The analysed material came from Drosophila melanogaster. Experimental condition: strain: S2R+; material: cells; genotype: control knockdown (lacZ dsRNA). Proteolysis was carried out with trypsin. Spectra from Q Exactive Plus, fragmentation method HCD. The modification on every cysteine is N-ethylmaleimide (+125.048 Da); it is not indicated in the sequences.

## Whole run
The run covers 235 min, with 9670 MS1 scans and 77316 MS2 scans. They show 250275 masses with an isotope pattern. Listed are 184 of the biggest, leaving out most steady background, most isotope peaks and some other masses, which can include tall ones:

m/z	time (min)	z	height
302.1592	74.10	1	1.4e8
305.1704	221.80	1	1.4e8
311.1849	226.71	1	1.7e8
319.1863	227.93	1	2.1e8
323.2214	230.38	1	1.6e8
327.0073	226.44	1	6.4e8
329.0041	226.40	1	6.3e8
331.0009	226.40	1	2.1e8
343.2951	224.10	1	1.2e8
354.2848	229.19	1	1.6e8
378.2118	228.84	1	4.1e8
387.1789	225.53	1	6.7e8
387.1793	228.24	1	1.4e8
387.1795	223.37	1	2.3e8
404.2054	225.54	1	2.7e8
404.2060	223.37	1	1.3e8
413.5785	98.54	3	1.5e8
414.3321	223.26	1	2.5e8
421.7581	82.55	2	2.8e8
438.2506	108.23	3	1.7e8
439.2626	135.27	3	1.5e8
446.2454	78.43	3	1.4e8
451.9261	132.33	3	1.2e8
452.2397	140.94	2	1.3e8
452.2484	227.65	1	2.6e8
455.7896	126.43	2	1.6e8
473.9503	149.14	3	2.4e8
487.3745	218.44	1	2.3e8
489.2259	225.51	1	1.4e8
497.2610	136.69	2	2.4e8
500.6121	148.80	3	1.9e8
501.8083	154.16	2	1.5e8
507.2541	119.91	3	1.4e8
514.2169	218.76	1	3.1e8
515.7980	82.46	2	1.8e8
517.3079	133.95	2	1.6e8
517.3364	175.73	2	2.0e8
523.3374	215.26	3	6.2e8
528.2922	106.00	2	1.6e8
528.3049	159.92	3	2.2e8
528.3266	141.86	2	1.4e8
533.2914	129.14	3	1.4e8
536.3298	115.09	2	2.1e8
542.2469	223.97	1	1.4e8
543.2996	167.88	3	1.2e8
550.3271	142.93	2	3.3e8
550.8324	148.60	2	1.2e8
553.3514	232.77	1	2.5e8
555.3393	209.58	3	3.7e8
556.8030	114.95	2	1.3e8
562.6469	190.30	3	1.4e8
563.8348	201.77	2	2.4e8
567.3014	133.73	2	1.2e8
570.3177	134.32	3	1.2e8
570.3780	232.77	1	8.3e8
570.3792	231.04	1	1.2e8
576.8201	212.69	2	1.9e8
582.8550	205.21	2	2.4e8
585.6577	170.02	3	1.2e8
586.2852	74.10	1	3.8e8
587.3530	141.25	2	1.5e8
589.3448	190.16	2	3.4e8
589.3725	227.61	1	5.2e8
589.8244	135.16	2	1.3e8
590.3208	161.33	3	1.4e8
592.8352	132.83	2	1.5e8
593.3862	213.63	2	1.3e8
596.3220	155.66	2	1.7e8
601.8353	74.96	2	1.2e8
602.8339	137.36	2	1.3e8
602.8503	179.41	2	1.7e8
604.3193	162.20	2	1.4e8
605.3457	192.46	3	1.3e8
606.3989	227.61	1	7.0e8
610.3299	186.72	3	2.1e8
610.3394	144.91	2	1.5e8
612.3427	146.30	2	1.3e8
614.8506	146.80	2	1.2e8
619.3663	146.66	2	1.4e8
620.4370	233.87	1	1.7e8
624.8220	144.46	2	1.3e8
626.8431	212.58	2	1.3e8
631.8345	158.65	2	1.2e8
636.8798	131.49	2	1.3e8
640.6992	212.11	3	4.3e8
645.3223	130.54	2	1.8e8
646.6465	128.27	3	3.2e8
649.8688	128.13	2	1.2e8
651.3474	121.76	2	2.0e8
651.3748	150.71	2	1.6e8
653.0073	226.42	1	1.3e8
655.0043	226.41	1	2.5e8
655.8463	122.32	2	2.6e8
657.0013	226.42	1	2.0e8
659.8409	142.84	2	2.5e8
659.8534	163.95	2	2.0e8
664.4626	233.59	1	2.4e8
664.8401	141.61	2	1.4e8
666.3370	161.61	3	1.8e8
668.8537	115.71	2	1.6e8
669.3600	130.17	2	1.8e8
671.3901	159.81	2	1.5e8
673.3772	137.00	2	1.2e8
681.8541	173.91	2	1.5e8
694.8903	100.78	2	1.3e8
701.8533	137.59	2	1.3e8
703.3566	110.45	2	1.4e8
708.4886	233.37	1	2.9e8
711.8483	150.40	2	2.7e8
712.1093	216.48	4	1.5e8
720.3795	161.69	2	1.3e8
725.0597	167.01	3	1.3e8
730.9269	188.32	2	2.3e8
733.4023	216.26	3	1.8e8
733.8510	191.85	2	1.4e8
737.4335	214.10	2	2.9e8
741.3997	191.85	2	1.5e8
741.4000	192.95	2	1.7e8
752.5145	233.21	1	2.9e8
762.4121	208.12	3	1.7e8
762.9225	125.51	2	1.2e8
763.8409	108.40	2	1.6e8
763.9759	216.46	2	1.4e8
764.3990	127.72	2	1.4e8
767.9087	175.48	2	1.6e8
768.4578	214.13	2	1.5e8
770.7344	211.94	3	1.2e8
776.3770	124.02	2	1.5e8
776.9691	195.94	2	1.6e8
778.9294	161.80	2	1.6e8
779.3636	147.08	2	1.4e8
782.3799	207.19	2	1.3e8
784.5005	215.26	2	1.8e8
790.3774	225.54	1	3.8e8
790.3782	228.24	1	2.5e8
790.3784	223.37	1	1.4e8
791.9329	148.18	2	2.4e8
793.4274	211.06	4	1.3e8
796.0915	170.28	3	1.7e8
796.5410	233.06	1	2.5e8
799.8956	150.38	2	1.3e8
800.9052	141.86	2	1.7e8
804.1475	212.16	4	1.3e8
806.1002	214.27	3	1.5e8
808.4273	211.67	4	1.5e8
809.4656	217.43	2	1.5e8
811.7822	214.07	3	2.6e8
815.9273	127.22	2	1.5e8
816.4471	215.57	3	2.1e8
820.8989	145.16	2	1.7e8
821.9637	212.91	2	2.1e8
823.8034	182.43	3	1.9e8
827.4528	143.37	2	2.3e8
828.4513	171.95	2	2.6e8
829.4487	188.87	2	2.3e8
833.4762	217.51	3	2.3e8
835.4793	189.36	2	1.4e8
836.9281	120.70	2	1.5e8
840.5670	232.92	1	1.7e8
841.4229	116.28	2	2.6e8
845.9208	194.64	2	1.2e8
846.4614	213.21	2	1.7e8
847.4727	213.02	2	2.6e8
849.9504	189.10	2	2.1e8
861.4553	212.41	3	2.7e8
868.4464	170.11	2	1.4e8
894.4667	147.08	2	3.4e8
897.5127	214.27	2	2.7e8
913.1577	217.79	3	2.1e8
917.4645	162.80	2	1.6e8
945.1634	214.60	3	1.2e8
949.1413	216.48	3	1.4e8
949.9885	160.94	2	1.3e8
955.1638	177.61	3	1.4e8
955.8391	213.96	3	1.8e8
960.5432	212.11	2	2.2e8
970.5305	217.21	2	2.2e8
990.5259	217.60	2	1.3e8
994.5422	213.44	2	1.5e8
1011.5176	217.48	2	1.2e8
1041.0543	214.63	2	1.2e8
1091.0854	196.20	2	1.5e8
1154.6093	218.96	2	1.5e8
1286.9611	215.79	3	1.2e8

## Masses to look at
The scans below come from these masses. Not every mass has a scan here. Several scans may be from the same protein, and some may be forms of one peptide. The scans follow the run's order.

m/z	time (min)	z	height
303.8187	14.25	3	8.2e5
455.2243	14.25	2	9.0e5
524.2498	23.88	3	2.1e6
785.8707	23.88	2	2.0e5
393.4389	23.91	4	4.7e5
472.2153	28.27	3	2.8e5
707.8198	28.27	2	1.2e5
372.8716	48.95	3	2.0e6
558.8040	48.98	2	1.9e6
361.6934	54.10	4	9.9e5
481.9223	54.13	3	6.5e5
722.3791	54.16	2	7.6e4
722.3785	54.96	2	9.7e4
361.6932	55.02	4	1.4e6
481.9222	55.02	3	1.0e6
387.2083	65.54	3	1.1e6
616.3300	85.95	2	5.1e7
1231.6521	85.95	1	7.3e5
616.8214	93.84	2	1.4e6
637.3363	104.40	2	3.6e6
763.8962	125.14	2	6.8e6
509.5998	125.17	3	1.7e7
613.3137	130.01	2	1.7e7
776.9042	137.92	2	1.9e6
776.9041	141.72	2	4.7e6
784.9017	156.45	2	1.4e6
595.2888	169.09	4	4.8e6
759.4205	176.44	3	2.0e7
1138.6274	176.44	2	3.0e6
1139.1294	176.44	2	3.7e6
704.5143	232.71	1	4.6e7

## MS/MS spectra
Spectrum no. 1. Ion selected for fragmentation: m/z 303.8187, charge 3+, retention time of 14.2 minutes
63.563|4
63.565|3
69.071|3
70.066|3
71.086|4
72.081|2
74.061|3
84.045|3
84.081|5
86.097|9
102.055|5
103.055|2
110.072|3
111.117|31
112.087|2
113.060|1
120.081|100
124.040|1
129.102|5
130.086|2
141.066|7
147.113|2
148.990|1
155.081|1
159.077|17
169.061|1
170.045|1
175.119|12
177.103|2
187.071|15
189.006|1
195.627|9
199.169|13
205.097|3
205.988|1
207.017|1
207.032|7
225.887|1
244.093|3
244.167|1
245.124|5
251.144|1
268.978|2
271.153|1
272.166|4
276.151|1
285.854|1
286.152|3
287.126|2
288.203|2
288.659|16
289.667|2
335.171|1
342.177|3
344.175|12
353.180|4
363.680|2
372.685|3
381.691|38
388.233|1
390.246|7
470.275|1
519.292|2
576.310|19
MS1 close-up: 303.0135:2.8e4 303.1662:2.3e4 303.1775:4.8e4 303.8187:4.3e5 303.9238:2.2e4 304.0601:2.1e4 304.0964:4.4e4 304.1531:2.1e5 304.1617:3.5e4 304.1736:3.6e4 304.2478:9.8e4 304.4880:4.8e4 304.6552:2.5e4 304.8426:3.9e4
What each peak is: {"175.119": "y1", "390.246": "y3", "195.627": "y3++", "519.292": "y4", "576.310": "y5", "288.659": "y5++", "353.180": "y6++", "381.691": "y7++", "205.097": "b2", "251.144": "y4-H2O++", "344.175": "y6-H2O++", "372.685": "y7-H2O++", "177.103": "a2", "159.077": "int GE-CO", "169.061": "int GE-H2O", "187.071": "int GE", "244.093": "int GEG", "84.045": "E-H2O immonium", "84.081": "K-NH3 immonium", "102.055": "E immonium", "112.087": "R-NH3 immonium", "120.081": "F immonium"}
Shortlist:
#1 FGEGESKR, 0.99
From: Dodeca-satellite-binding protein 1, isoform A (Dp1, Q7KN75)

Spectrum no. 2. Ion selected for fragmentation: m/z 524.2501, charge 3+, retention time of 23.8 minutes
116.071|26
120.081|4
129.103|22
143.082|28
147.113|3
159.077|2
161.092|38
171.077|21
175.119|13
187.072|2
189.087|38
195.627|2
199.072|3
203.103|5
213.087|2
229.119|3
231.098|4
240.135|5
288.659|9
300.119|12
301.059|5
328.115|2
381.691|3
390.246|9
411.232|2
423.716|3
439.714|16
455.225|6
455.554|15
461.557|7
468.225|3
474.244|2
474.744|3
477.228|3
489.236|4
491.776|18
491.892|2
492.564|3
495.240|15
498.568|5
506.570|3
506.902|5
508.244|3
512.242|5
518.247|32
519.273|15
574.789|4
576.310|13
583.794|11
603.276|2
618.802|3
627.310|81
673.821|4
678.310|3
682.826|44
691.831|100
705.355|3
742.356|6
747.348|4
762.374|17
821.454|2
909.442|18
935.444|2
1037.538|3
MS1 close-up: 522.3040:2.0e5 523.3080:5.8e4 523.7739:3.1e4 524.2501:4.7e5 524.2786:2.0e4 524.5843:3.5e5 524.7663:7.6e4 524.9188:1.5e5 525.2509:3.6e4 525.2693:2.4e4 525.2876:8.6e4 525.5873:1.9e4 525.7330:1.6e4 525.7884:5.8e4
Compared with scan 1, the neutral mass is about 661.29 Da heavier. Shared peaks include scan 1's y1, y3, y3++, y5, y5++ and y7++.
What each peak is: {"175.119": "y1", "390.246": "y3", "195.627": "y3++", "576.310": "y5", "288.659": "y5++", "705.355": "y6", "762.374": "y7", "381.691": "y7++", "909.442": "y8", "455.225": "y8++", "1037.538": "y9", "519.273": "y9++", "583.794": "y10++", "627.310": "y11++", "691.831": "y12++", "461.557": "y12+++", "742.356": "y13++", "495.240": "y13+++", "189.087": "b2", "574.789": "y10-H2O++", "618.802": "y11-NH3++", "682.826": "y12-H2O++", "171.077": "b2-H2O", "300.119": "b3-H2O", "161.092": "a2", "518.247": "prec-H2O+++", "159.077": "int GE-CO", "187.072": "int GE", "203.103": "int TE-CO", "213.087": "int TE-H2O", "231.098": "int TE", "120.081": "F immonium"}
Shortlist:
#1 STESEKFGEGESKR, 0.99
From: Dodeca-satellite-binding protein 1, isoform A (Dp1, Q7KN75)

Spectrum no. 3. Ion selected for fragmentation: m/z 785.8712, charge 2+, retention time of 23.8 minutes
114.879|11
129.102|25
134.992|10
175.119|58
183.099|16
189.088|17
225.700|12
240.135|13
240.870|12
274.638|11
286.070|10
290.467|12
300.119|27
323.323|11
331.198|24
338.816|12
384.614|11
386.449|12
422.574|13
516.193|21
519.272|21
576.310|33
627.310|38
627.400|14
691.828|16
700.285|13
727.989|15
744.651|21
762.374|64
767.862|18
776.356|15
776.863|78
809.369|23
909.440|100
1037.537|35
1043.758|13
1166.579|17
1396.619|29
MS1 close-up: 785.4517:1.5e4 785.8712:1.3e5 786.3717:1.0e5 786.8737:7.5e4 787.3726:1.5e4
The same neutral mass as scan 2, at another charge and at about the same time. Recurring here: that scan's y1, y5, y7, y8, y9, y9++, y11++ and y12++.
What each peak is: {"175.119": "y1", "576.310": "y5", "762.374": "y7", "909.440": "y8", "1037.537": "y9", "519.272": "y9++", "1166.579": "y10", "627.310": "y11++", "691.828": "y12++", "189.088": "b2", "809.369": "b7", "1396.619": "b13", "300.119": "b3-H2O", "516.193": "b5-H2O", "776.863": "prec-H2O++"}
Shortlist:
#1 STESEKFGEGESKR, 0.99
From: Dodeca-satellite-binding protein 1, isoform A (Dp1, Q7KN75)

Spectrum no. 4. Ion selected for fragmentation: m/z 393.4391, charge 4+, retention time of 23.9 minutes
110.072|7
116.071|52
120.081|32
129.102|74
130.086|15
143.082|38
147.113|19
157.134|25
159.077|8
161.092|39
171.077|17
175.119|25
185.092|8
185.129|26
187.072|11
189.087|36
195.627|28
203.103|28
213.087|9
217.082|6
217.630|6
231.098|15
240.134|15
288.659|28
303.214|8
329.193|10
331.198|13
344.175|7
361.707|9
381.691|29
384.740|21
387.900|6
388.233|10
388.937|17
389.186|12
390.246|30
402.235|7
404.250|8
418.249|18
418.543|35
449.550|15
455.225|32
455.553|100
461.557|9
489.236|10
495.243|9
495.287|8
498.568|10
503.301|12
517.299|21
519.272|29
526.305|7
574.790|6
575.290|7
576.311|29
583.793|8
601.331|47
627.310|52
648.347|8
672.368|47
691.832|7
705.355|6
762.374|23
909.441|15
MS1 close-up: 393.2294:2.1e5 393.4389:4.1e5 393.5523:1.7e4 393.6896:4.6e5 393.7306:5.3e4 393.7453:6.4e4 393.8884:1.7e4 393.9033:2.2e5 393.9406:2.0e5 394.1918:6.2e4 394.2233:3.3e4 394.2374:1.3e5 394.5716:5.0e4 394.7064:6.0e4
Same neutral mass as scan 3, in a different charge state and at about the same time. Shared peaks include that scan's b2, y1, y5, y7, y8, y9++, y11++ and y12++.
What each peak is: {"175.119": "y1", "303.214": "y2", "390.246": "y3", "195.627": "y3++", "576.311": "y5", "288.659": "y5++", "705.355": "y6", "762.374": "y7", "381.691": "y7++", "909.441": "y8", "455.225": "y8++", "519.272": "y9++", "583.793": "y10++", "627.310": "y11++", "418.543": "y11+++", "691.832": "y12++", "461.557": "y12+++", "495.243": "y13+++", "189.087": "b2", "344.175": "y6-H2O++", "574.790": "y10-H2O++", "171.077": "b2-H2O", "161.092": "a2", "388.937": "prec-H2O++++", "389.186": "prec-NH3++++", "159.077": "int GE-CO", "187.072": "int GE", "203.103": "int TE-CO", "213.087": "int TE-H2O", "217.082": "int ES", "231.098": "int TE", "120.081": "F immonium", "575.290": "y10-H2O++ isotope"}
Shortlist:
#1 STESEKFGEGESKR, 0.99
From: Dodeca-satellite-binding protein 1, isoform A (Dp1, Q7KN75)
Probable second peptide in the scan: IAAQAPSK/2 at m/z 393.23, with y1 147.113, b2 185.129, y3 331.198, y4 402.235, y6 601.331, y7 672.368

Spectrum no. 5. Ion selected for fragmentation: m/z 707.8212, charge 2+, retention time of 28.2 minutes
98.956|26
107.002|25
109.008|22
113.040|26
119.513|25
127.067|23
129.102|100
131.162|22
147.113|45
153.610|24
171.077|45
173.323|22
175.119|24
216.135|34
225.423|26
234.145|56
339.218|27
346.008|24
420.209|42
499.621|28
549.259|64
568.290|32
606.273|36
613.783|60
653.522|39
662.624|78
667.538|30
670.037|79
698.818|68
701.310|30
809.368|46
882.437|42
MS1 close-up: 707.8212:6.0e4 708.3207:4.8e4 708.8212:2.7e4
Relative to scan 4, this peptide measures about 156.10 Da lighter. Shifted by that mass, divided by the ion's charge: scan 4's y2 to 147.113 (y1 here), y3 to 234.145 (y2 here), y5 to 420.209 (y4 here), y7 to 606.273 (y6 here), y12++ to 613.783 (y11++ here).
What each peak is: {"147.113": "y1", "234.145": "y2", "420.209": "y4", "606.273": "y6", "613.783": "y11++", "809.368": "b7", "129.102": "y1-H2O", "216.135": "y2-H2O", "171.077": "b2-H2O", "698.818": "prec-H2O++"}
Shortlist:
#1 STESEKFGEGESK, 0.99
From: Dodeca-satellite-binding protein 1, isoform A (Dp1, Q7KN75)

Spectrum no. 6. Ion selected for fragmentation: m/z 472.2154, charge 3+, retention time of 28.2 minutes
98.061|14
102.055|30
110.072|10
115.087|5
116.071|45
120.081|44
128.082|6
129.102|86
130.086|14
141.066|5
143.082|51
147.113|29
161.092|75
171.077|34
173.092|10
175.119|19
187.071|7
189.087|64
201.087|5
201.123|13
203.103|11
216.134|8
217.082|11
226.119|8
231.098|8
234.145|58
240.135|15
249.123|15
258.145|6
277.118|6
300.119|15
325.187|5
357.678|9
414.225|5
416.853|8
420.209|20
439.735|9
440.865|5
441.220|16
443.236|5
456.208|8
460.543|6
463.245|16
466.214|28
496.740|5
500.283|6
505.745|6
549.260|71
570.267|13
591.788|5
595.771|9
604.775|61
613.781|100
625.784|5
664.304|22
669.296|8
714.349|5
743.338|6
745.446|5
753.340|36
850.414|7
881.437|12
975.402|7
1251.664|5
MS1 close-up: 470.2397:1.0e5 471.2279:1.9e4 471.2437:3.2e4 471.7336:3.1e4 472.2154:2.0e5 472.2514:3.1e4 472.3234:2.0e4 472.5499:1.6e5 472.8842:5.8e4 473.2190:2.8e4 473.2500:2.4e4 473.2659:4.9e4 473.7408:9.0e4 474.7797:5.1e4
Same neutral mass as scan 5, at another charge and at about the same time. The peaks in common include that scan's y1, y2, y4 and y11++.
What each peak is: {"147.113": "y1", "234.145": "y2", "420.209": "y4", "753.340": "y7", "881.437": "y8", "441.220": "y8++", "505.745": "y9++", "613.781": "y11++", "664.304": "y12++", "189.087": "b2", "129.102": "y1-H2O", "130.086": "y1-NH3", "216.134": "y2-H2O", "173.092": "y3-H2O++", "496.740": "y9-H2O++", "604.775": "y11-H2O++", "171.077": "b2-H2O", "300.119": "b3-H2O", "161.092": "a2", "466.214": "prec-H2O+++", "187.071": "int GE", "203.103": "int TE-CO", "217.082": "int ES", "231.098": "int TE", "240.135": "int EK-H2O", "258.145": "int EK", "102.055": "E immonium", "120.081": "F immonium"}
Shortlist:
#1 STESEKFGEGESK, 0.99
From: Dodeca-satellite-binding protein 1, isoform A (Dp1, Q7KN75)

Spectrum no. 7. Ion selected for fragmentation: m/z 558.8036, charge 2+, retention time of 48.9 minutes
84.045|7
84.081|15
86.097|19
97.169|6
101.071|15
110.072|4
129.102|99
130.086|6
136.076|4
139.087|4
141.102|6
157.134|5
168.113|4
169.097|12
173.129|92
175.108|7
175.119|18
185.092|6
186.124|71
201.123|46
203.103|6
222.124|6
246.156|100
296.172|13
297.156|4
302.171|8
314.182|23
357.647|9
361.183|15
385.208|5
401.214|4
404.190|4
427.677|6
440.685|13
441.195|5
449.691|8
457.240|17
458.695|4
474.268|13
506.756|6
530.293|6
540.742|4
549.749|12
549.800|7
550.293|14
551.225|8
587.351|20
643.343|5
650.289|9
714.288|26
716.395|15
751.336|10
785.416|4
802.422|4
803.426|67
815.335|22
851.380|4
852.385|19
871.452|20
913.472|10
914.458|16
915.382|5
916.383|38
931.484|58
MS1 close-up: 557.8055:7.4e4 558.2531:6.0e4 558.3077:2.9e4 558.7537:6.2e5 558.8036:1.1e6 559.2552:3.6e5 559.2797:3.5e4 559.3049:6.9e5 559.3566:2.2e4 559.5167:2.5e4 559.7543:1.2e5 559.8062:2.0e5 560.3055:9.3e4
What each peak is: {"175.119": "y1", "246.156": "y2", "361.183": "y3", "474.268": "y4", "587.351": "y5", "716.395": "y6", "803.426": "y7", "931.484": "y8", "530.293": "y9++", "186.124": "b2", "314.182": "b3", "401.214": "b4", "643.343": "b6", "871.452": "b8", "457.240": "y4-NH3", "785.416": "y7-H2O", "913.472": "y8-H2O", "914.458": "y8-NH3", "168.113": "b2-H2O", "169.097": "b2-NH3", "296.172": "b3-H2O", "297.156": "b3-NH3", "549.800": "prec-H2O++", "550.293": "prec-NH3++", "84.045": "E-H2O immonium", "84.081": "K-NH3 immonium", "86.097": "L/I immonium", "101.071": "Q immonium"}
Shortlist:
#1 GKQSELLDAR, 0.99
From: Dodeca-satellite-binding protein 1, isoform A (Dp1, Q7KN75)
Probable second peptide in the scan: SLTTYM[Oxidation]NDR/2 at m/z 558.75, with b2 201.123, b3 302.171, y3 404.190, y4 551.225, y5 714.288, y6 815.335, y7 916.383

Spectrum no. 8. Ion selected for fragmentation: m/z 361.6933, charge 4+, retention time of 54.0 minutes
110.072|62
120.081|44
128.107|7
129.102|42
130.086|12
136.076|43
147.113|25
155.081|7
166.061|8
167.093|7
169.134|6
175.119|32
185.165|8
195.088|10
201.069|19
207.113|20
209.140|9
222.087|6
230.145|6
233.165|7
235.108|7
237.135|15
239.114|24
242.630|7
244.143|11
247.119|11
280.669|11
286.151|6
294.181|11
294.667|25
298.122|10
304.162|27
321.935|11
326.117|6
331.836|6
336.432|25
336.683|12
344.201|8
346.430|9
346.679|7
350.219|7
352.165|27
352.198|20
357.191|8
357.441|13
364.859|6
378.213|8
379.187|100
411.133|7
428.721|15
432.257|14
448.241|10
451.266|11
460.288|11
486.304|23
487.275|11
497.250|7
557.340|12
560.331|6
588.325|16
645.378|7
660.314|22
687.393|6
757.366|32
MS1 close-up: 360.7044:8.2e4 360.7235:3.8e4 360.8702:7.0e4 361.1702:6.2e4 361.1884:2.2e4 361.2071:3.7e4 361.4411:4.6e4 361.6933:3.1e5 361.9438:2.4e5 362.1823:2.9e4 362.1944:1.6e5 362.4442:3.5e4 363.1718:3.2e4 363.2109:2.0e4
What each peak is: {"175.119": "y1", "304.162": "y2", "432.257": "y3", "660.314": "y4", "757.366": "y5", "379.187": "y5++", "428.721": "y6++", "286.151": "y6+++", "497.250": "y7++", "331.836": "y7+++", "364.859": "y8+++", "448.241": "y10+++", "336.432": "y10++++", "239.114": "b2", "352.198": "b3", "451.266": "b4", "588.325": "b5", "294.667": "b5++", "687.393": "b6", "344.201": "b6++", "560.331": "a5", "357.191": "prec-H2O++++", "357.441": "prec-NH3++++", "209.140": "int VH-CO", "237.135": "int VH", "298.122": "int PC-CO", "326.117": "int PC", "350.219": "int HIV", "487.275": "int HIVH", "110.072": "H immonium", "336.683": "y10++++ isotope"}
Shortlist:
#1 THIVHVPCKER, 0.99
From: Dodeca-satellite-binding protein 1, isoform A (Dp1, Q7KN75)

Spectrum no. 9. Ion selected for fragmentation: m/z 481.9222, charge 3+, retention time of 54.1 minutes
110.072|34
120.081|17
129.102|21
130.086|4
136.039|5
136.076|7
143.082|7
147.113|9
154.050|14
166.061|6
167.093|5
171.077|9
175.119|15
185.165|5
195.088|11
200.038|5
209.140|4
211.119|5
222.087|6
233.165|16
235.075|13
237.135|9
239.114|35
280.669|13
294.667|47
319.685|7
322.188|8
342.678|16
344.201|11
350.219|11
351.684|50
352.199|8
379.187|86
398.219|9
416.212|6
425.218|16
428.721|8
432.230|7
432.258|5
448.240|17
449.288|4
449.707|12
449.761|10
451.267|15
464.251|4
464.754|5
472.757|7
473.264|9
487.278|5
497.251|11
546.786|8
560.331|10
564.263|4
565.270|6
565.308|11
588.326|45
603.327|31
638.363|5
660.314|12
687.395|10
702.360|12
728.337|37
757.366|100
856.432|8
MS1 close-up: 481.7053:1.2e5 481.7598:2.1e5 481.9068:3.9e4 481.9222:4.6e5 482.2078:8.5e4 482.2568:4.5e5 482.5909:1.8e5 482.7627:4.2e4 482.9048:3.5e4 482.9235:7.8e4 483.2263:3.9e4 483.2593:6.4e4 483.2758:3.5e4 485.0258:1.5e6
Same neutral mass as scan 8, in a different charge state and at about the same time. Recurring here: scan 8's y1, y3, y4, y5, y5++, y6++, y7++ and y10+++.
What each peak is: {"175.119": "y1", "432.258": "y3", "660.314": "y4", "757.366": "y5", "379.187": "y5++", "856.432": "y6", "428.721": "y6++", "497.251": "y7++", "546.786": "y8++", "603.327": "y9++", "448.240": "y10+++", "239.114": "b2", "352.199": "b3", "451.267": "b4", "588.326": "b5", "294.667": "b5++", "687.395": "b6", "344.201": "b6++", "211.119": "a2", "560.331": "a5", "209.140": "int VH-CO", "237.135": "int VH", "350.219": "int HIV", "449.288": "int IVHV", "487.278": "int HIVH", "110.072": "H immonium"}
Shortlist:
#1 THIVHVPCKER, 0.99
From: Dodeca-satellite-binding protein 1, isoform A (Dp1, Q7KN75)

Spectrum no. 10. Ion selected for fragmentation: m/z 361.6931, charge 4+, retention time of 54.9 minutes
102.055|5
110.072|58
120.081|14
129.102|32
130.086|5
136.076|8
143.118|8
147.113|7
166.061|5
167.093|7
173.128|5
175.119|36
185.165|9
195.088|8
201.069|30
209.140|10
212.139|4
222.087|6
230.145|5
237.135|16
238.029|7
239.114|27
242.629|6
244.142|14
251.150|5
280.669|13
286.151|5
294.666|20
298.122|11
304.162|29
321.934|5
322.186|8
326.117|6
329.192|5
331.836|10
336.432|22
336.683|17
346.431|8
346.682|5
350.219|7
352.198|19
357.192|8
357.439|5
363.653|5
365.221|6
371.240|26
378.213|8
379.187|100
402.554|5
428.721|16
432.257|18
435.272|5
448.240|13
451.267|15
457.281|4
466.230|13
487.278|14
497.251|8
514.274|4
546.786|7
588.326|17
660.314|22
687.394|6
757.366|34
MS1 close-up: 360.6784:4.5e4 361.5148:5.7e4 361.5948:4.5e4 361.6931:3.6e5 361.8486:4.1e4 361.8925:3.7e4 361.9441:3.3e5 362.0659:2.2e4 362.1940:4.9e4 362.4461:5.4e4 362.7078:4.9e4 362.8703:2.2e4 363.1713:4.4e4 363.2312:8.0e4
Same precursor as scan 8. The peaks in common include scan 8's y5, y5++, y6++, y6+++, y7++, y7+++, y10+++ and y10++++.
What each peak is: {"175.119": "y1", "304.162": "y2", "432.257": "y3", "660.314": "y4", "757.366": "y5", "379.187": "y5++", "428.721": "y6++", "286.151": "y6+++", "497.251": "y7++", "331.836": "y7+++", "546.786": "y8++", "402.554": "y9+++", "448.240": "y10+++", "336.432": "y10++++", "239.114": "b2", "352.198": "b3", "451.267": "b4", "588.326": "b5", "294.666": "b5++", "687.394": "b6", "357.192": "prec-H2O++++", "357.439": "prec-NH3++++", "209.140": "int VH-CO", "237.135": "int VH", "251.150": "int HI", "298.122": "int PC-CO", "326.117": "int PC", "350.219": "int HIV", "487.278": "int HIVH", "102.055": "E immonium", "110.072": "H immonium", "336.683": "y10++++ isotope"}
Shortlist:
#1 THIVHVPCKER, 0.99
From: Dodeca-satellite-binding protein 1, isoform A (Dp1, Q7KN75)

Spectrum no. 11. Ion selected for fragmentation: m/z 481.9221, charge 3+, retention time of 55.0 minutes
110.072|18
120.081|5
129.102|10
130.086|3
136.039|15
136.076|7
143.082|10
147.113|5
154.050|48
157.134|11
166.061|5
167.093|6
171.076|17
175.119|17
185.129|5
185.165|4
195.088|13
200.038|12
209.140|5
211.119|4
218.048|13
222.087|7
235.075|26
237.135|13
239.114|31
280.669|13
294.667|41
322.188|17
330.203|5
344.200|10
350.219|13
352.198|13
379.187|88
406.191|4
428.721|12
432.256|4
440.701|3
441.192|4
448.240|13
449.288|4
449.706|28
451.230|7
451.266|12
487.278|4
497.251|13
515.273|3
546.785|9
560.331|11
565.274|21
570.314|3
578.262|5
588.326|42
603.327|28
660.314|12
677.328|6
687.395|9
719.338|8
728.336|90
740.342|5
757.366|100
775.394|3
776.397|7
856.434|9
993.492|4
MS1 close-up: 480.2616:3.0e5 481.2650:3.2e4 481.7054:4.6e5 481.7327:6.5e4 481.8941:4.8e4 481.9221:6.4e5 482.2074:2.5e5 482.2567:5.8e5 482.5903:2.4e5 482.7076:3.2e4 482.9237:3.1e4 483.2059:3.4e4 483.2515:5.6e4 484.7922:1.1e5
The same precursor as scan 9. The peaks in common include that scan's y5, y5++, y6, y6++, y7++, y8++, y9++ and y10+++.
What each peak is: {"175.119": "y1", "432.256": "y3", "660.314": "y4", "757.366": "y5", "379.187": "y5++", "856.434": "y6", "428.721": "y6++", "993.492": "y7", "497.251": "y7++", "546.785": "y8++", "603.327": "y9++", "448.240": "y10+++", "239.114": "b2", "352.198": "b3", "451.266": "b4", "588.326": "b5", "294.667": "b5++", "687.395": "b6", "344.200": "b6++", "740.342": "y5-NH3", "570.314": "b5-H2O", "211.119": "a2", "560.331": "a5", "209.140": "int VH-CO", "237.135": "int VH", "350.219": "int HIV", "449.288": "int IVHV", "487.278": "int HIVH", "110.072": "H immonium"}
Shortlist:
#1 THIVHVPCKER, 0.99
From: Dodeca-satellite-binding protein 1, isoform A (Dp1, Q7KN75)

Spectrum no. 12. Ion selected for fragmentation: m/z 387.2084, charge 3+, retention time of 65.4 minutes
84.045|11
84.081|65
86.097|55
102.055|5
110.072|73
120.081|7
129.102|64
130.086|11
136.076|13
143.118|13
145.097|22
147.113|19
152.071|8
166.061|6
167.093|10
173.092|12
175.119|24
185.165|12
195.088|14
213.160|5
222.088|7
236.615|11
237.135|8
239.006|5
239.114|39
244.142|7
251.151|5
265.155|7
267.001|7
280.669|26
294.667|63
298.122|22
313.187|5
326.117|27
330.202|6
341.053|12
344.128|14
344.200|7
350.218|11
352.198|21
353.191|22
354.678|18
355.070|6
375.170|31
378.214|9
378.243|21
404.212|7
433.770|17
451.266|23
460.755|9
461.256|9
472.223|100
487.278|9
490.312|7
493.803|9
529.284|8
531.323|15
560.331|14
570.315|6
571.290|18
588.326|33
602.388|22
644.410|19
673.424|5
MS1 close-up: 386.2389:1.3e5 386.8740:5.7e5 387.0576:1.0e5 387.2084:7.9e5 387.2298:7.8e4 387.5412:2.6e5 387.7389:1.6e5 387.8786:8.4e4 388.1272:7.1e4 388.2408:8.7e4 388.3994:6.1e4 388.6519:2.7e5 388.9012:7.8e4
What each peak is: {"147.113": "y1", "375.170": "y2", "472.223": "y3", "236.615": "y3++", "571.290": "y4", "354.678": "y5++", "404.212": "y6++", "460.755": "y7++", "529.284": "y8++", "353.191": "y8+++", "239.114": "b2", "352.198": "b3", "451.266": "b4", "588.326": "b5", "294.667": "b5++", "344.200": "b6++", "129.102": "y1-H2O", "130.086": "y1-NH3", "570.315": "b5-H2O", "560.331": "a5", "185.165": "int IV-CO", "213.160": "int IV", "237.135": "int VH", "251.151": "int HI", "298.122": "int PC-CO", "326.117": "int PC", "350.218": "int HIV", "487.278": "int HIVH", "84.081": "K-NH3 immonium", "86.097": "L/I immonium", "110.072": "H immonium", "461.256": "y7++ isotope"}
Shortlist:
#1 THIVHVPCK with an M+1 precursor, 0.99
From: Dodeca-satellite-binding protein 1, isoform A (Dp1, Q7KN75)

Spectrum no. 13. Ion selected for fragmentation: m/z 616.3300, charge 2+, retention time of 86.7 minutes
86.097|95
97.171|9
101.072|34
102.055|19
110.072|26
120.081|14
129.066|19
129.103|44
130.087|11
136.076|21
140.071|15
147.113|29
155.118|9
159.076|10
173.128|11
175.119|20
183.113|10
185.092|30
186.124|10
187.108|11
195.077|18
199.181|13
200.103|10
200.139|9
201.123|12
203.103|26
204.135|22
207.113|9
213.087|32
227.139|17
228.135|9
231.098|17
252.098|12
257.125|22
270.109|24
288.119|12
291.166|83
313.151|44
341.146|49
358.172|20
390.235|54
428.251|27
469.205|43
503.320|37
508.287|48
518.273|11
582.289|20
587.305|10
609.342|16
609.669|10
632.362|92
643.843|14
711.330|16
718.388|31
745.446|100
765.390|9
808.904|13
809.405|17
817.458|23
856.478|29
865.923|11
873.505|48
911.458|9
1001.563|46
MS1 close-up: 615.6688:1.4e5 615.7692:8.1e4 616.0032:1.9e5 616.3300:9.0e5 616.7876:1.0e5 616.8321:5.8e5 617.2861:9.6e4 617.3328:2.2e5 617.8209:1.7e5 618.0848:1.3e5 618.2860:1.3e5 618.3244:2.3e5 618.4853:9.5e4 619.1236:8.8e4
What each peak is: {"147.113": "y1", "204.135": "y2", "291.166": "y3", "390.235": "y4", "503.320": "y5", "632.362": "y6", "745.446": "y7", "873.505": "y8", "1001.563": "y10", "231.098": "b2", "288.119": "b3", "129.103": "y1-H2O", "130.087": "y1-NH3", "186.124": "y2-H2O", "187.108": "y2-NH3", "856.478": "y8-NH3", "428.251": "y8-H2O++", "213.087": "b2-H2O", "270.109": "b3-H2O", "341.146": "b4-H2O", "469.205": "b5-H2O", "582.289": "b6-H2O", "711.330": "b7-H2O", "102.055": "a1", "203.103": "a2", "129.066": "int GA", "159.076": "int TG", "200.103": "int AQ", "257.125": "int GAQ", "358.172": "int TGAQ", "86.097": "L/I immonium", "101.072": "Q immonium"}
Shortlist:
#1 ETGAQIEIVSGK, 0.99
From: Dodeca-satellite-binding protein 1, isoform A (Dp1, Q7KN75)

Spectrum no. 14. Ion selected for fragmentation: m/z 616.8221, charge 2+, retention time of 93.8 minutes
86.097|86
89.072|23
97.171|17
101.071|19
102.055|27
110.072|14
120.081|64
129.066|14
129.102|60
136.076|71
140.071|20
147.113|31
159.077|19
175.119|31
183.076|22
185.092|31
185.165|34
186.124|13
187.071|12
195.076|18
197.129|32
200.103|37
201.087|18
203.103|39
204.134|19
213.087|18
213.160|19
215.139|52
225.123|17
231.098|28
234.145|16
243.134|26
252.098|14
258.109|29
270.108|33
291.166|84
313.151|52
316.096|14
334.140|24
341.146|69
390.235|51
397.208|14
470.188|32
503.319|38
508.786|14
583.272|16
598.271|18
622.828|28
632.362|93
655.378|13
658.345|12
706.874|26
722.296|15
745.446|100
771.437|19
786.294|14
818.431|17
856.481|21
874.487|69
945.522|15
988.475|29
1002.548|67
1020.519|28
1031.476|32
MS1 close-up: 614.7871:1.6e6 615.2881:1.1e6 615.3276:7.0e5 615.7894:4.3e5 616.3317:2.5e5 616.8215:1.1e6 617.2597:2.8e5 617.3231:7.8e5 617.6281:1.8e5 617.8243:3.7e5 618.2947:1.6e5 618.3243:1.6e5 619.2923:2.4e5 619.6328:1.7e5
Against scan 13, this peptide measures about 0.98 Da heavier. The peaks in common include that scan's b2, y1, y2, y3, y4, y5, y6 and y7. Shifted by that mass: that scan's y8 to 874.487, y10 to 1002.548.
What each peak is: {"147.113": "y1", "204.134": "y2", "291.166": "y3", "390.235": "y4", "503.319": "y5", "632.362": "y6", "745.446": "y7", "874.487": "y8", "945.522": "y9", "1002.548": "y10", "231.098": "b2", "129.102": "y1-H2O", "186.124": "y2-H2O", "856.481": "y8-H2O", "213.087": "b2-H2O", "270.108": "b3-H2O", "341.146": "b4-H2O", "470.188": "b5-H2O", "583.272": "b6-H2O", "102.055": "a1", "203.103": "a2", "101.071": "int GA-CO", "129.066": "int GA", "159.077": "int TG", "185.165": "int IV-CO", "201.087": "int AQ[Deamidated]", "213.160": "int IV", "215.139": "int Q[Deamidated]I-CO", "243.134": "int Q[Deamidated]I", "258.109": "int GAQ[Deamidated]", "86.097": "L/I immonium"}
Shortlist:
#1 ETGAQ[Deamidated]IEIVSGK, 0.99
From: Dodeca-satellite-binding protein 1, isoform A (Dp1, Q7KN75)

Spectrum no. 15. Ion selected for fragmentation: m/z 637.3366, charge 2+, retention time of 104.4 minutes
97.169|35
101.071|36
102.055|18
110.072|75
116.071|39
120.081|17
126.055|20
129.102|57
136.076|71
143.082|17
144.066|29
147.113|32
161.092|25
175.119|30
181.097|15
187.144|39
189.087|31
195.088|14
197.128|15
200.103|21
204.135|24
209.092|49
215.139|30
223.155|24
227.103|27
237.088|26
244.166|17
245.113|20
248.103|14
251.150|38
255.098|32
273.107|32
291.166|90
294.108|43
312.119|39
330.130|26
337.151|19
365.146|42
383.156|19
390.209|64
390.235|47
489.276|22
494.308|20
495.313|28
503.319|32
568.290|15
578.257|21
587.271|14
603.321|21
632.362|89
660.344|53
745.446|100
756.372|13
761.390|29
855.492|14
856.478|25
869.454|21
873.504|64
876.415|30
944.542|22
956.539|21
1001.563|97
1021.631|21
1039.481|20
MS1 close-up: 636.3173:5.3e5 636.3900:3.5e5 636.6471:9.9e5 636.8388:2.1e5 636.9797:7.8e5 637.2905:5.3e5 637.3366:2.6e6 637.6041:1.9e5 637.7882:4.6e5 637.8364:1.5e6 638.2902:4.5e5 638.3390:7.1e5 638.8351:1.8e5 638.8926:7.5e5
Against scan 13, this peptide measures about 42.01 Da heavier. Recurring here: scan 13's y2, y3, y4, y5, y6, y7, y8 and y10. Moved by the same mass: scan 13's b2 to 273.107, b3 to 330.130.
What each peak is: {"147.113": "y1", "204.135": "y2", "291.166": "y3", "390.235": "y4", "503.319": "y5", "632.362": "y6", "745.446": "y7", "873.504": "y8", "944.542": "y9", "1001.563": "y10", "273.107": "b2", "330.130": "b3", "129.102": "y1-H2O", "855.492": "y8-H2O", "856.478": "y8-NH3", "255.098": "b2-H2O", "312.119": "b3-H2O", "383.156": "b4-H2O", "144.066": "a1", "245.113": "a2", "101.071": "Q immonium", "102.055": "E immonium"}
Shortlist:
#1 [Acetyl]-ETGAQIEIVSGK, 0.75
#2 anything else, 0.25
From: Dodeca-satellite-binding protein 1, isoform A (Dp1, Q7KN75), if the peptide is right

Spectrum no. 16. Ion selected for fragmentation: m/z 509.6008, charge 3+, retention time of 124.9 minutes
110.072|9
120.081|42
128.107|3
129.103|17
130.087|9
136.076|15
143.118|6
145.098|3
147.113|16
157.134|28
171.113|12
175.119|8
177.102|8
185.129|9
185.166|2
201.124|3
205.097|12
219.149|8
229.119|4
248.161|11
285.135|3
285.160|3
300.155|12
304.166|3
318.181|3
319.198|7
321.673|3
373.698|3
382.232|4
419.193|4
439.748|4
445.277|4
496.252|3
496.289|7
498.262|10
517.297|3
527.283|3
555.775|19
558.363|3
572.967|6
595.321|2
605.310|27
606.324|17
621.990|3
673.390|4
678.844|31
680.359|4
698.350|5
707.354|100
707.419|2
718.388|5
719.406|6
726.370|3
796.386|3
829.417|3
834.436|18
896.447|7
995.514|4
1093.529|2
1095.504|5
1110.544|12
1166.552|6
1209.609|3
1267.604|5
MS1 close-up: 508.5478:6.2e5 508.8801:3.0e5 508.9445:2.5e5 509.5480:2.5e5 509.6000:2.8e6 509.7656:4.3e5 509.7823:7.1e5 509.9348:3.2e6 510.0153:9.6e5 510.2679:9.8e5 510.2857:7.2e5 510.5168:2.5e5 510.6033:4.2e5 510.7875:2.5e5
What each peak is: {"147.113": "y1", "248.161": "y2", "319.198": "y3", "896.447": "y7", "995.514": "y8", "498.262": "y8++", "1110.544": "y9", "555.775": "y9++", "1209.609": "y10", "605.310": "y10++", "678.844": "y11++", "707.354": "y12++", "171.113": "b2", "318.181": "b3", "129.103": "y1-H2O", "130.087": "y1-NH3", "698.350": "y12-H2O++", "143.118": "a2", "177.102": "int GF-CO", "205.097": "int GF", "304.166": "int GFV", "419.193": "int GFVD", "120.081": "F immonium", "136.076": "Y immonium"}
Shortlist:
#1 IGFVDVYREEATK, 0.99
From: protein O-GlcNAcase (Oga, Q9VDC9)

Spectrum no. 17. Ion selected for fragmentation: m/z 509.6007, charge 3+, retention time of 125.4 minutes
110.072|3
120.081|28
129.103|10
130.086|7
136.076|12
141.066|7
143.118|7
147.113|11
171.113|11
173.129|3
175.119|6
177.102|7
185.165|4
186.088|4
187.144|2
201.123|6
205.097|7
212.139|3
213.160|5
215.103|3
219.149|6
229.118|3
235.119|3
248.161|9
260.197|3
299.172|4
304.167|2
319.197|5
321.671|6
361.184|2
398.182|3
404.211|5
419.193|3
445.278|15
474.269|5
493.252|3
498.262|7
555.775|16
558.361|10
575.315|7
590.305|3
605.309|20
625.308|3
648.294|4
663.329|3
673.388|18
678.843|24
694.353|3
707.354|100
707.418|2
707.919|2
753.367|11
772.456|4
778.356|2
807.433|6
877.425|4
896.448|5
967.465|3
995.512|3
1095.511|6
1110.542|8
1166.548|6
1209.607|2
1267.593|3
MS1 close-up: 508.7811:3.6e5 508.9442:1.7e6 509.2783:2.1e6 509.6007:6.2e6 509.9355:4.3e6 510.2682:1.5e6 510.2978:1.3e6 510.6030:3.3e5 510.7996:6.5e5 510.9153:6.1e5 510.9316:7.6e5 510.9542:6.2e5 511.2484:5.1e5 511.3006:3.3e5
The same precursor as scan 16 and at about the same time. Recurring here: that scan's y8, y8++, y9, y9++, y10, y10++, y11++ and y12++.
What each peak is: {"147.113": "y1", "248.161": "y2", "319.197": "y3", "896.448": "y7", "995.512": "y8", "498.262": "y8++", "1110.542": "y9", "555.775": "y9++", "1209.607": "y10", "605.309": "y10++", "678.843": "y11++", "707.354": "y12++", "171.113": "b2", "129.103": "y1-H2O", "130.086": "y1-NH3", "143.118": "a2", "177.102": "int GF-CO", "205.097": "int GF", "215.103": "int VD", "304.167": "int GFV", "419.193": "int GFVD", "120.081": "F immonium", "136.076": "Y immonium"}
Shortlist:
#1 IGFVDVYREEATK, 0.99
From: protein O-GlcNAcase (Oga, Q9VDC9)
Probable second peptide in the scan: YPHLGGQVDIGQLK/3 at m/z 508.94, with y2 260.197, b3 398.182, y4 445.278, y5 558.361, b6 625.308, y6 673.388, b7 753.367, y7 772.456, b9 967.465

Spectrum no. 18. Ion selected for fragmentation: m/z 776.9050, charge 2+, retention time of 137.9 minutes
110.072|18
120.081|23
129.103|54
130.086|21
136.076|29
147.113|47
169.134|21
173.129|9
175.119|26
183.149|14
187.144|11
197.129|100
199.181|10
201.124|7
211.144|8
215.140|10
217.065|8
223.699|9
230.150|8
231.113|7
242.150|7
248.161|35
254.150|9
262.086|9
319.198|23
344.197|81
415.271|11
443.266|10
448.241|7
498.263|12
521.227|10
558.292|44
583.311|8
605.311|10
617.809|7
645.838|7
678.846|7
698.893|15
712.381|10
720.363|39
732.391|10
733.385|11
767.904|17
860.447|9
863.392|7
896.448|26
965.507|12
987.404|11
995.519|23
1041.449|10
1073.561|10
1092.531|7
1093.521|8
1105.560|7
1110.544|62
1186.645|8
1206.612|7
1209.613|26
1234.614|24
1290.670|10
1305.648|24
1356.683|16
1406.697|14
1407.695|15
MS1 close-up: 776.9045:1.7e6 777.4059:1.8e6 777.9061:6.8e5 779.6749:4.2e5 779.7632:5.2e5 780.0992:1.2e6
Compared with scan 16, the neutral mass is about 26.01 Da heavier. Shared peaks include that scan's y3, y7, y8, y8++, y9, y10, y10++ and y11++. Shifted by that mass: that scan's b2 to 197.129, b3 to 344.197.
What each peak is: {"147.113": "y1", "248.161": "y2", "319.198": "y3", "448.241": "y4", "733.385": "y6", "896.448": "y7", "995.519": "y8", "498.263": "y8++", "1110.544": "y9", "1209.613": "y10", "605.311": "y10++", "1356.683": "y11", "678.846": "y11++", "197.129": "b2", "344.197": "b3", "443.266": "b4", "558.292": "b5", "1105.560": "b9", "1234.614": "b10", "617.809": "b10++", "1305.648": "b11", "1406.697": "b12", "129.103": "y1-H2O", "130.086": "y1-NH3", "230.150": "y2-H2O", "1092.531": "y9-H2O", "1093.521": "y9-NH3", "169.134": "a2", "415.271": "a4", "1206.612": "a10", "767.904": "prec-H2O++", "120.081": "F immonium", "136.076": "Y immonium", "1407.695": "b12 isotope"}
Shortlist:
#1 [Delta:H(2)C(2)]-IGFVDVYREEATK, 0.60
#2 anything else, 0.40
From: protein O-GlcNAcase (Oga, Q9VDC9), if the peptide is right

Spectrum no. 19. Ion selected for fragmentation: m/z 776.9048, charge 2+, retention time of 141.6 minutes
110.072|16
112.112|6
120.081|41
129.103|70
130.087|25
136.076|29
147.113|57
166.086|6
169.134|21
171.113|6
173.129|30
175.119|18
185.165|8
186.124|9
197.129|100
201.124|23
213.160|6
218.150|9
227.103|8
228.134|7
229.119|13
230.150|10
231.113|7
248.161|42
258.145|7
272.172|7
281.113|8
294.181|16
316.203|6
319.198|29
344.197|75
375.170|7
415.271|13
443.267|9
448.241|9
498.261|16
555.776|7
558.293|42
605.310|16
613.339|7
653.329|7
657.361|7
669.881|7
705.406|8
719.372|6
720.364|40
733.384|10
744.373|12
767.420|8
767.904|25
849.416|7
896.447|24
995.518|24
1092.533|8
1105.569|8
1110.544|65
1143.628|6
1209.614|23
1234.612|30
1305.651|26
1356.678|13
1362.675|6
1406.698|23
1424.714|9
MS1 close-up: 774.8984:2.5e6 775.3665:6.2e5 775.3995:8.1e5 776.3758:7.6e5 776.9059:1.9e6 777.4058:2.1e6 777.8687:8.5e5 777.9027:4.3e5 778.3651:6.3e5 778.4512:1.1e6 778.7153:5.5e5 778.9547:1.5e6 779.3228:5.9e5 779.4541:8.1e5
Relative to scan 16, the neutral mass is about 26.01 Da heavier. Recurring here: that scan's y3, y7, y8, y8++, y9, y9++, y10 and y10++. Shifted by that mass: that scan's b2 to 197.129, b3 to 344.197.
What each peak is: {"147.113": "y1", "248.161": "y2", "319.198": "y3", "448.241": "y4", "733.384": "y6", "896.447": "y7", "995.518": "y8", "498.261": "y8++", "1110.544": "y9", "555.776": "y9++", "1209.614": "y10", "605.310": "y10++", "1356.678": "y11", "197.129": "b2", "344.197": "b3", "443.267": "b4", "558.293": "b5", "657.361": "b6", "1105.569": "b9", "1234.612": "b10", "1305.651": "b11", "653.329": "b11++", "1406.698": "b12", "129.103": "y1-H2O", "130.087": "y1-NH3", "230.150": "y2-H2O", "1092.533": "y9-H2O", "112.112": "a1", "169.134": "a2", "316.203": "a3", "415.271": "a4", "767.904": "prec-H2O++", "120.081": "F immonium", "136.076": "Y immonium"}
Shortlist:
#1 [Delta:H(2)C(2)]-IGFVDVYREEATK, 0.60
#2 anything else, 0.40
From: protein O-GlcNAcase (Oga, Q9VDC9), if the peptide is right

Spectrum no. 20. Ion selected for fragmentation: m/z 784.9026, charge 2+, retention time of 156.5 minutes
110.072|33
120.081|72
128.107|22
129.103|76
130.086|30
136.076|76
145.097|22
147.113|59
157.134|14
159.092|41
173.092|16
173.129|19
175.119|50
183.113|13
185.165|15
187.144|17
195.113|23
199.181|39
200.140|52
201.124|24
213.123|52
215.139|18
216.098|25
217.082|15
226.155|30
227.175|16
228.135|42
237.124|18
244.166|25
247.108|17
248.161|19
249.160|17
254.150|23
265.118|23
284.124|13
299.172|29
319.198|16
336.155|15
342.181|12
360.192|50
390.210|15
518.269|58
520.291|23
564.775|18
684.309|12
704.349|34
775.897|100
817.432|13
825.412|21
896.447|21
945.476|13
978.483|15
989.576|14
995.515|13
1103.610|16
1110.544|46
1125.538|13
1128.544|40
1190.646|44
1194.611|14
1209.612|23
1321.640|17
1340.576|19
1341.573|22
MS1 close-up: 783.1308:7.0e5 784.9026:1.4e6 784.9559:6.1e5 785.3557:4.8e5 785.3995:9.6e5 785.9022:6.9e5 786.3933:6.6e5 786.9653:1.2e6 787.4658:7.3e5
Against scan 16, this peptide measures about 42.01 Da heavier. The peaks in common include scan 16's y1, y2, y3, y7, y8, y9 and y10. Shifted by that mass: that scan's b2 to 213.123, b3 to 360.192.
What each peak is: {"147.113": "y1", "248.161": "y2", "319.198": "y3", "896.447": "y7", "995.515": "y8", "1110.544": "y9", "1209.612": "y10", "213.123": "b2", "360.192": "b3", "1321.640": "b11", "129.103": "y1-H2O", "130.086": "y1-NH3", "978.483": "y8-NH3", "195.113": "b2-H2O", "342.181": "b3-H2O", "128.107": "a1", "775.897": "prec-H2O++", "120.081": "F immonium", "136.076": "Y immonium"}
Shortlist:
#1 [Acetyl]-IGFVDVYREEATK, 0.80
#2 anything else, 0.20
From: protein O-GlcNAcase (Oga, Q9VDC9), if the peptide is right

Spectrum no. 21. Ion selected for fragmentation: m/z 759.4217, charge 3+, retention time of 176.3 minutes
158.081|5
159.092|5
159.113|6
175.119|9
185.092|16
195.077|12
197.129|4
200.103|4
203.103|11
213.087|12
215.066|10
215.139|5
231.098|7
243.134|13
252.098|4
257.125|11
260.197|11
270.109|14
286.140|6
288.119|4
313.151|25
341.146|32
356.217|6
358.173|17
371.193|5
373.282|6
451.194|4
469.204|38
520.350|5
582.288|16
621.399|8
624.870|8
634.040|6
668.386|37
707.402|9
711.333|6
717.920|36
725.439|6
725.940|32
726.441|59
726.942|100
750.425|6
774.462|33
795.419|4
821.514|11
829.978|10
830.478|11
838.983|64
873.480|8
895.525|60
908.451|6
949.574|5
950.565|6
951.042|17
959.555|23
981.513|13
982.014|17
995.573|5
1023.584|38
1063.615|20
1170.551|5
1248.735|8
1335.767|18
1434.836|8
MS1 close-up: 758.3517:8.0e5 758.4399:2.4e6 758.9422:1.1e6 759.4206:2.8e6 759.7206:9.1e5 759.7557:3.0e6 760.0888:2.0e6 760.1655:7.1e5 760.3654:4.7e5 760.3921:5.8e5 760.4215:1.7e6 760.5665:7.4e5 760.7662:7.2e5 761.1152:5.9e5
Compared with scan 13, the neutral mass is about 1044.60 Da heavier. The peaks in common include that scan's b2 and b3. Moved by the same mass: that scan's y2 to 1248.735 (y11 here), y3 to 1335.767 (y12 here), y4 to 1434.836 (y13 here).
What each peak is: {"260.197": "y2", "373.282": "y3", "520.350": "y4", "621.399": "y5", "821.514": "y7", "949.574": "y8", "1063.615": "y9", "1248.735": "y11", "624.870": "y11++", "1335.767": "y12", "668.386": "y12++", "1434.836": "y13", "717.920": "y13++", "774.462": "y14++", "838.983": "y15++", "895.525": "y16++", "959.555": "y17++", "1023.584": "y19++", "231.098": "b2", "288.119": "b3", "829.978": "y15-H2O++", "830.478": "y15-NH3++", "951.042": "y17-NH3++", "213.087": "b2-H2O", "270.109": "b3-H2O", "341.146": "b4-H2O", "469.204": "b5-H2O", "582.288": "b6-H2O", "711.333": "b7-H2O", "203.103": "a2", "197.129": "int LT-H2O", "200.103": "int AQ", "215.139": "int LT", "243.134": "int IE", "257.125": "int GAQ", "356.217": "int IEI", "358.173": "int TGAQ", "371.193": "int QIE"}
Shortlist:
#1 ETGAQIEIVSGKNQSLTFLIK, 0.99
From: Dodeca-satellite-binding protein 1, isoform A (Dp1, Q7KN75)

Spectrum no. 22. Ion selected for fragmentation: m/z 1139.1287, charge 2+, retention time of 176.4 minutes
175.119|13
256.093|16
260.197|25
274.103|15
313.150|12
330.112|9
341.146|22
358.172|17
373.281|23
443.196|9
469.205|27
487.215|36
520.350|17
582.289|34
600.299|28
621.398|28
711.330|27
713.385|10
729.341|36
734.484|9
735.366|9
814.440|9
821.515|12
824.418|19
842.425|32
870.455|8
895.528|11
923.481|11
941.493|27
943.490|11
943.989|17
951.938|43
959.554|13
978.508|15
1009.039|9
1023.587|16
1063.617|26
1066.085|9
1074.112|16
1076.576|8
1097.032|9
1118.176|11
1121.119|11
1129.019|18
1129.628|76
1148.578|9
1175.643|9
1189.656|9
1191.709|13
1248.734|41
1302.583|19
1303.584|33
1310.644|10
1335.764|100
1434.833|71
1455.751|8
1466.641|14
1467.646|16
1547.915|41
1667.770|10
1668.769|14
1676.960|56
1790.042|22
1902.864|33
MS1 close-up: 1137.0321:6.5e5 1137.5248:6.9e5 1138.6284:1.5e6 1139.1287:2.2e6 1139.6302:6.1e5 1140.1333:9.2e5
What each peak is: {"260.197": "y2", "373.281": "y3", "520.350": "y4", "621.398": "y5", "734.484": "y6", "821.515": "y7", "1063.617": "y9", "1191.709": "y10", "1248.734": "y11", "1335.764": "y12", "1434.833": "y13", "1547.915": "y14", "1676.960": "y15", "1790.042": "y16", "895.528": "y16++", "959.554": "y17++", "1023.587": "y19++", "1074.112": "y20++", "487.215": "b5", "600.299": "b6", "729.341": "b7", "842.425": "b8", "941.493": "b9", "1455.751": "b14", "1009.039": "b19++", "341.146": "b4-H2O", "469.205": "b5-H2O", "582.289": "b6-H2O", "711.330": "b7-H2O", "824.418": "b8-H2O", "923.481": "b9-H2O", "943.490": "b18-H2O++", "1129.628": "prec-H2O++", "358.172": "int TGAQ", "943.989": "b18-H2O++ isotope"}
Shortlist:
#1 ETGAQIEIVSGKNQSLTFLIK with an M+1 precursor, 0.99
From: Dodeca-satellite-binding protein 1, isoform A (Dp1, Q7KN75)

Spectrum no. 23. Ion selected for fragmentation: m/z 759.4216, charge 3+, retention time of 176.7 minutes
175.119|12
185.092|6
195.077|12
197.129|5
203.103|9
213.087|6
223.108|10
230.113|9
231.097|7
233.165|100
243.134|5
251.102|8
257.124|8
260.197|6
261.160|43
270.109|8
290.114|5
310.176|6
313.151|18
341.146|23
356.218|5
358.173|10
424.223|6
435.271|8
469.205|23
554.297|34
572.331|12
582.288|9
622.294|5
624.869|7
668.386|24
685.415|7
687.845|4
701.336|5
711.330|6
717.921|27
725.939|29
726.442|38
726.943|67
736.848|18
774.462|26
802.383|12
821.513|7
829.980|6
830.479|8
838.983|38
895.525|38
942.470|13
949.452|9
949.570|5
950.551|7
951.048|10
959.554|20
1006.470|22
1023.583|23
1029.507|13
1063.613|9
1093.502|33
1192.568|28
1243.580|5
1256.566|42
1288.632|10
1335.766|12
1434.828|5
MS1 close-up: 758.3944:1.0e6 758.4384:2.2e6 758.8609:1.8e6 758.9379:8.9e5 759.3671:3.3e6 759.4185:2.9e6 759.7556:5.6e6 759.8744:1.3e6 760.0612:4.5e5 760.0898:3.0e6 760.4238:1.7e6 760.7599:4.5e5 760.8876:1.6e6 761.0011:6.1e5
The same precursor as scan 21 and at about the same time. Shared peaks include that scan's y12++, y13, y13++, y14++, y15++, y16++, y17++ and y19++.
What each peak is: {"260.197": "y2", "821.513": "y7", "949.570": "y8", "1063.613": "y9", "624.869": "y11++", "1335.766": "y12", "668.386": "y12++", "1434.828": "y13", "717.921": "y13++", "774.462": "y14++", "838.983": "y15++", "895.525": "y16++", "959.554": "y17++", "1023.583": "y19++", "231.097": "b2", "829.980": "y15-H2O++", "950.551": "y17-H2O++", "951.048": "y17-NH3++", "213.087": "b2-H2O", "270.109": "b3-H2O", "341.146": "b4-H2O", "469.205": "b5-H2O", "582.288": "b6-H2O", "711.330": "b7-H2O", "203.103": "a2", "230.113": "int TGA", "257.124": "int GAQ", "356.218": "int IEI", "358.173": "int TGAQ", "830.479": "y15-H2O++ isotope"}
Shortlist:
#1 ETGAQIEIVSGKNQSLTFLIK, 0.99
From: Dodeca-satellite-binding protein 1, isoform A (Dp1, Q7KN75)

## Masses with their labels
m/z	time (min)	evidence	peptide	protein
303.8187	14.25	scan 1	FGEGESKR	Dp1
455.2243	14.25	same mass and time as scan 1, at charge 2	FGEGESKR	Dp1
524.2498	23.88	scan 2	STESEKFGEGESKR	Dp1
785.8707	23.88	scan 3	STESEKFGEGESKR	Dp1
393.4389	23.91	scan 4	STESEKFGEGESKR	Dp1
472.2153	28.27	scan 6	STESEKFGEGESK	Dp1
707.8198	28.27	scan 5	STESEKFGEGESK	Dp1
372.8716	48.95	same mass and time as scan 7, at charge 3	GKQSELLDAR	Dp1
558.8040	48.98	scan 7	GKQSELLDAR	Dp1
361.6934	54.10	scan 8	THIVHVPCKER	Dp1
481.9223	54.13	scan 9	THIVHVPCKER	Dp1
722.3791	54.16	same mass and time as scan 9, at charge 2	THIVHVPCKER	Dp1
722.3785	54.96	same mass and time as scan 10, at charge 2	THIVHVPCKER	Dp1
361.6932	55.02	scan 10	THIVHVPCKER	Dp1
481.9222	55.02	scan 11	THIVHVPCKER	Dp1
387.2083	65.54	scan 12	THIVHVPCK with an M+1 precursor	Dp1
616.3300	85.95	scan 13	ETGAQIEIVSGK	Dp1
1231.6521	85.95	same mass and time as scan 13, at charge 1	ETGAQIEIVSGK	Dp1
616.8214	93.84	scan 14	ETGAQ[Deamidated]IEIVSGK	Dp1
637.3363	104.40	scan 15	[Acetyl]-ETGAQIEIVSGK (uncertain)	Dp1, if the peptide is right
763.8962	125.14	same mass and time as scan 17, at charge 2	IGFVDVYREEATK	Oga
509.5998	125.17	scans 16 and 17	IGFVDVYREEATK	Oga
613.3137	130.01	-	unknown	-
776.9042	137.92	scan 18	[Delta:H(2)C(2)]-IGFVDVYREEATK (uncertain)	Oga, if the peptide is right
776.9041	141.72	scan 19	[Delta:H(2)C(2)]-IGFVDVYREEATK (uncertain)	Oga, if the peptide is right
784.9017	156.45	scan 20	[Acetyl]-IGFVDVYREEATK (uncertain)	Oga, if the peptide is right
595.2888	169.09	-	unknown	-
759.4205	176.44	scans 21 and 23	ETGAQIEIVSGKNQSLTFLIK	Dp1
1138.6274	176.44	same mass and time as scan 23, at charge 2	ETGAQIEIVSGKNQSLTFLIK	Dp1
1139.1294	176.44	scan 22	ETGAQIEIVSGKNQSLTFLIK with an M+1 precursor	Dp1
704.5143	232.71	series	likely an ethoxylated polymer, in a series 44.026 Da apart in neutral mass	-

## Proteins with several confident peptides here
- Scans 1, 2, 3, 4, 5, 6, 7, 8, 9, 10, 11, 12, 13, 14, 21, 22 and 23: 8 peptides of Dodeca-satellite-binding protein 1, isoform A (Dp1, Q7KN75). These scans cover residues 95-105, 107-120 and 128-158 of its 1301 residues. Scan 15 may belong here too.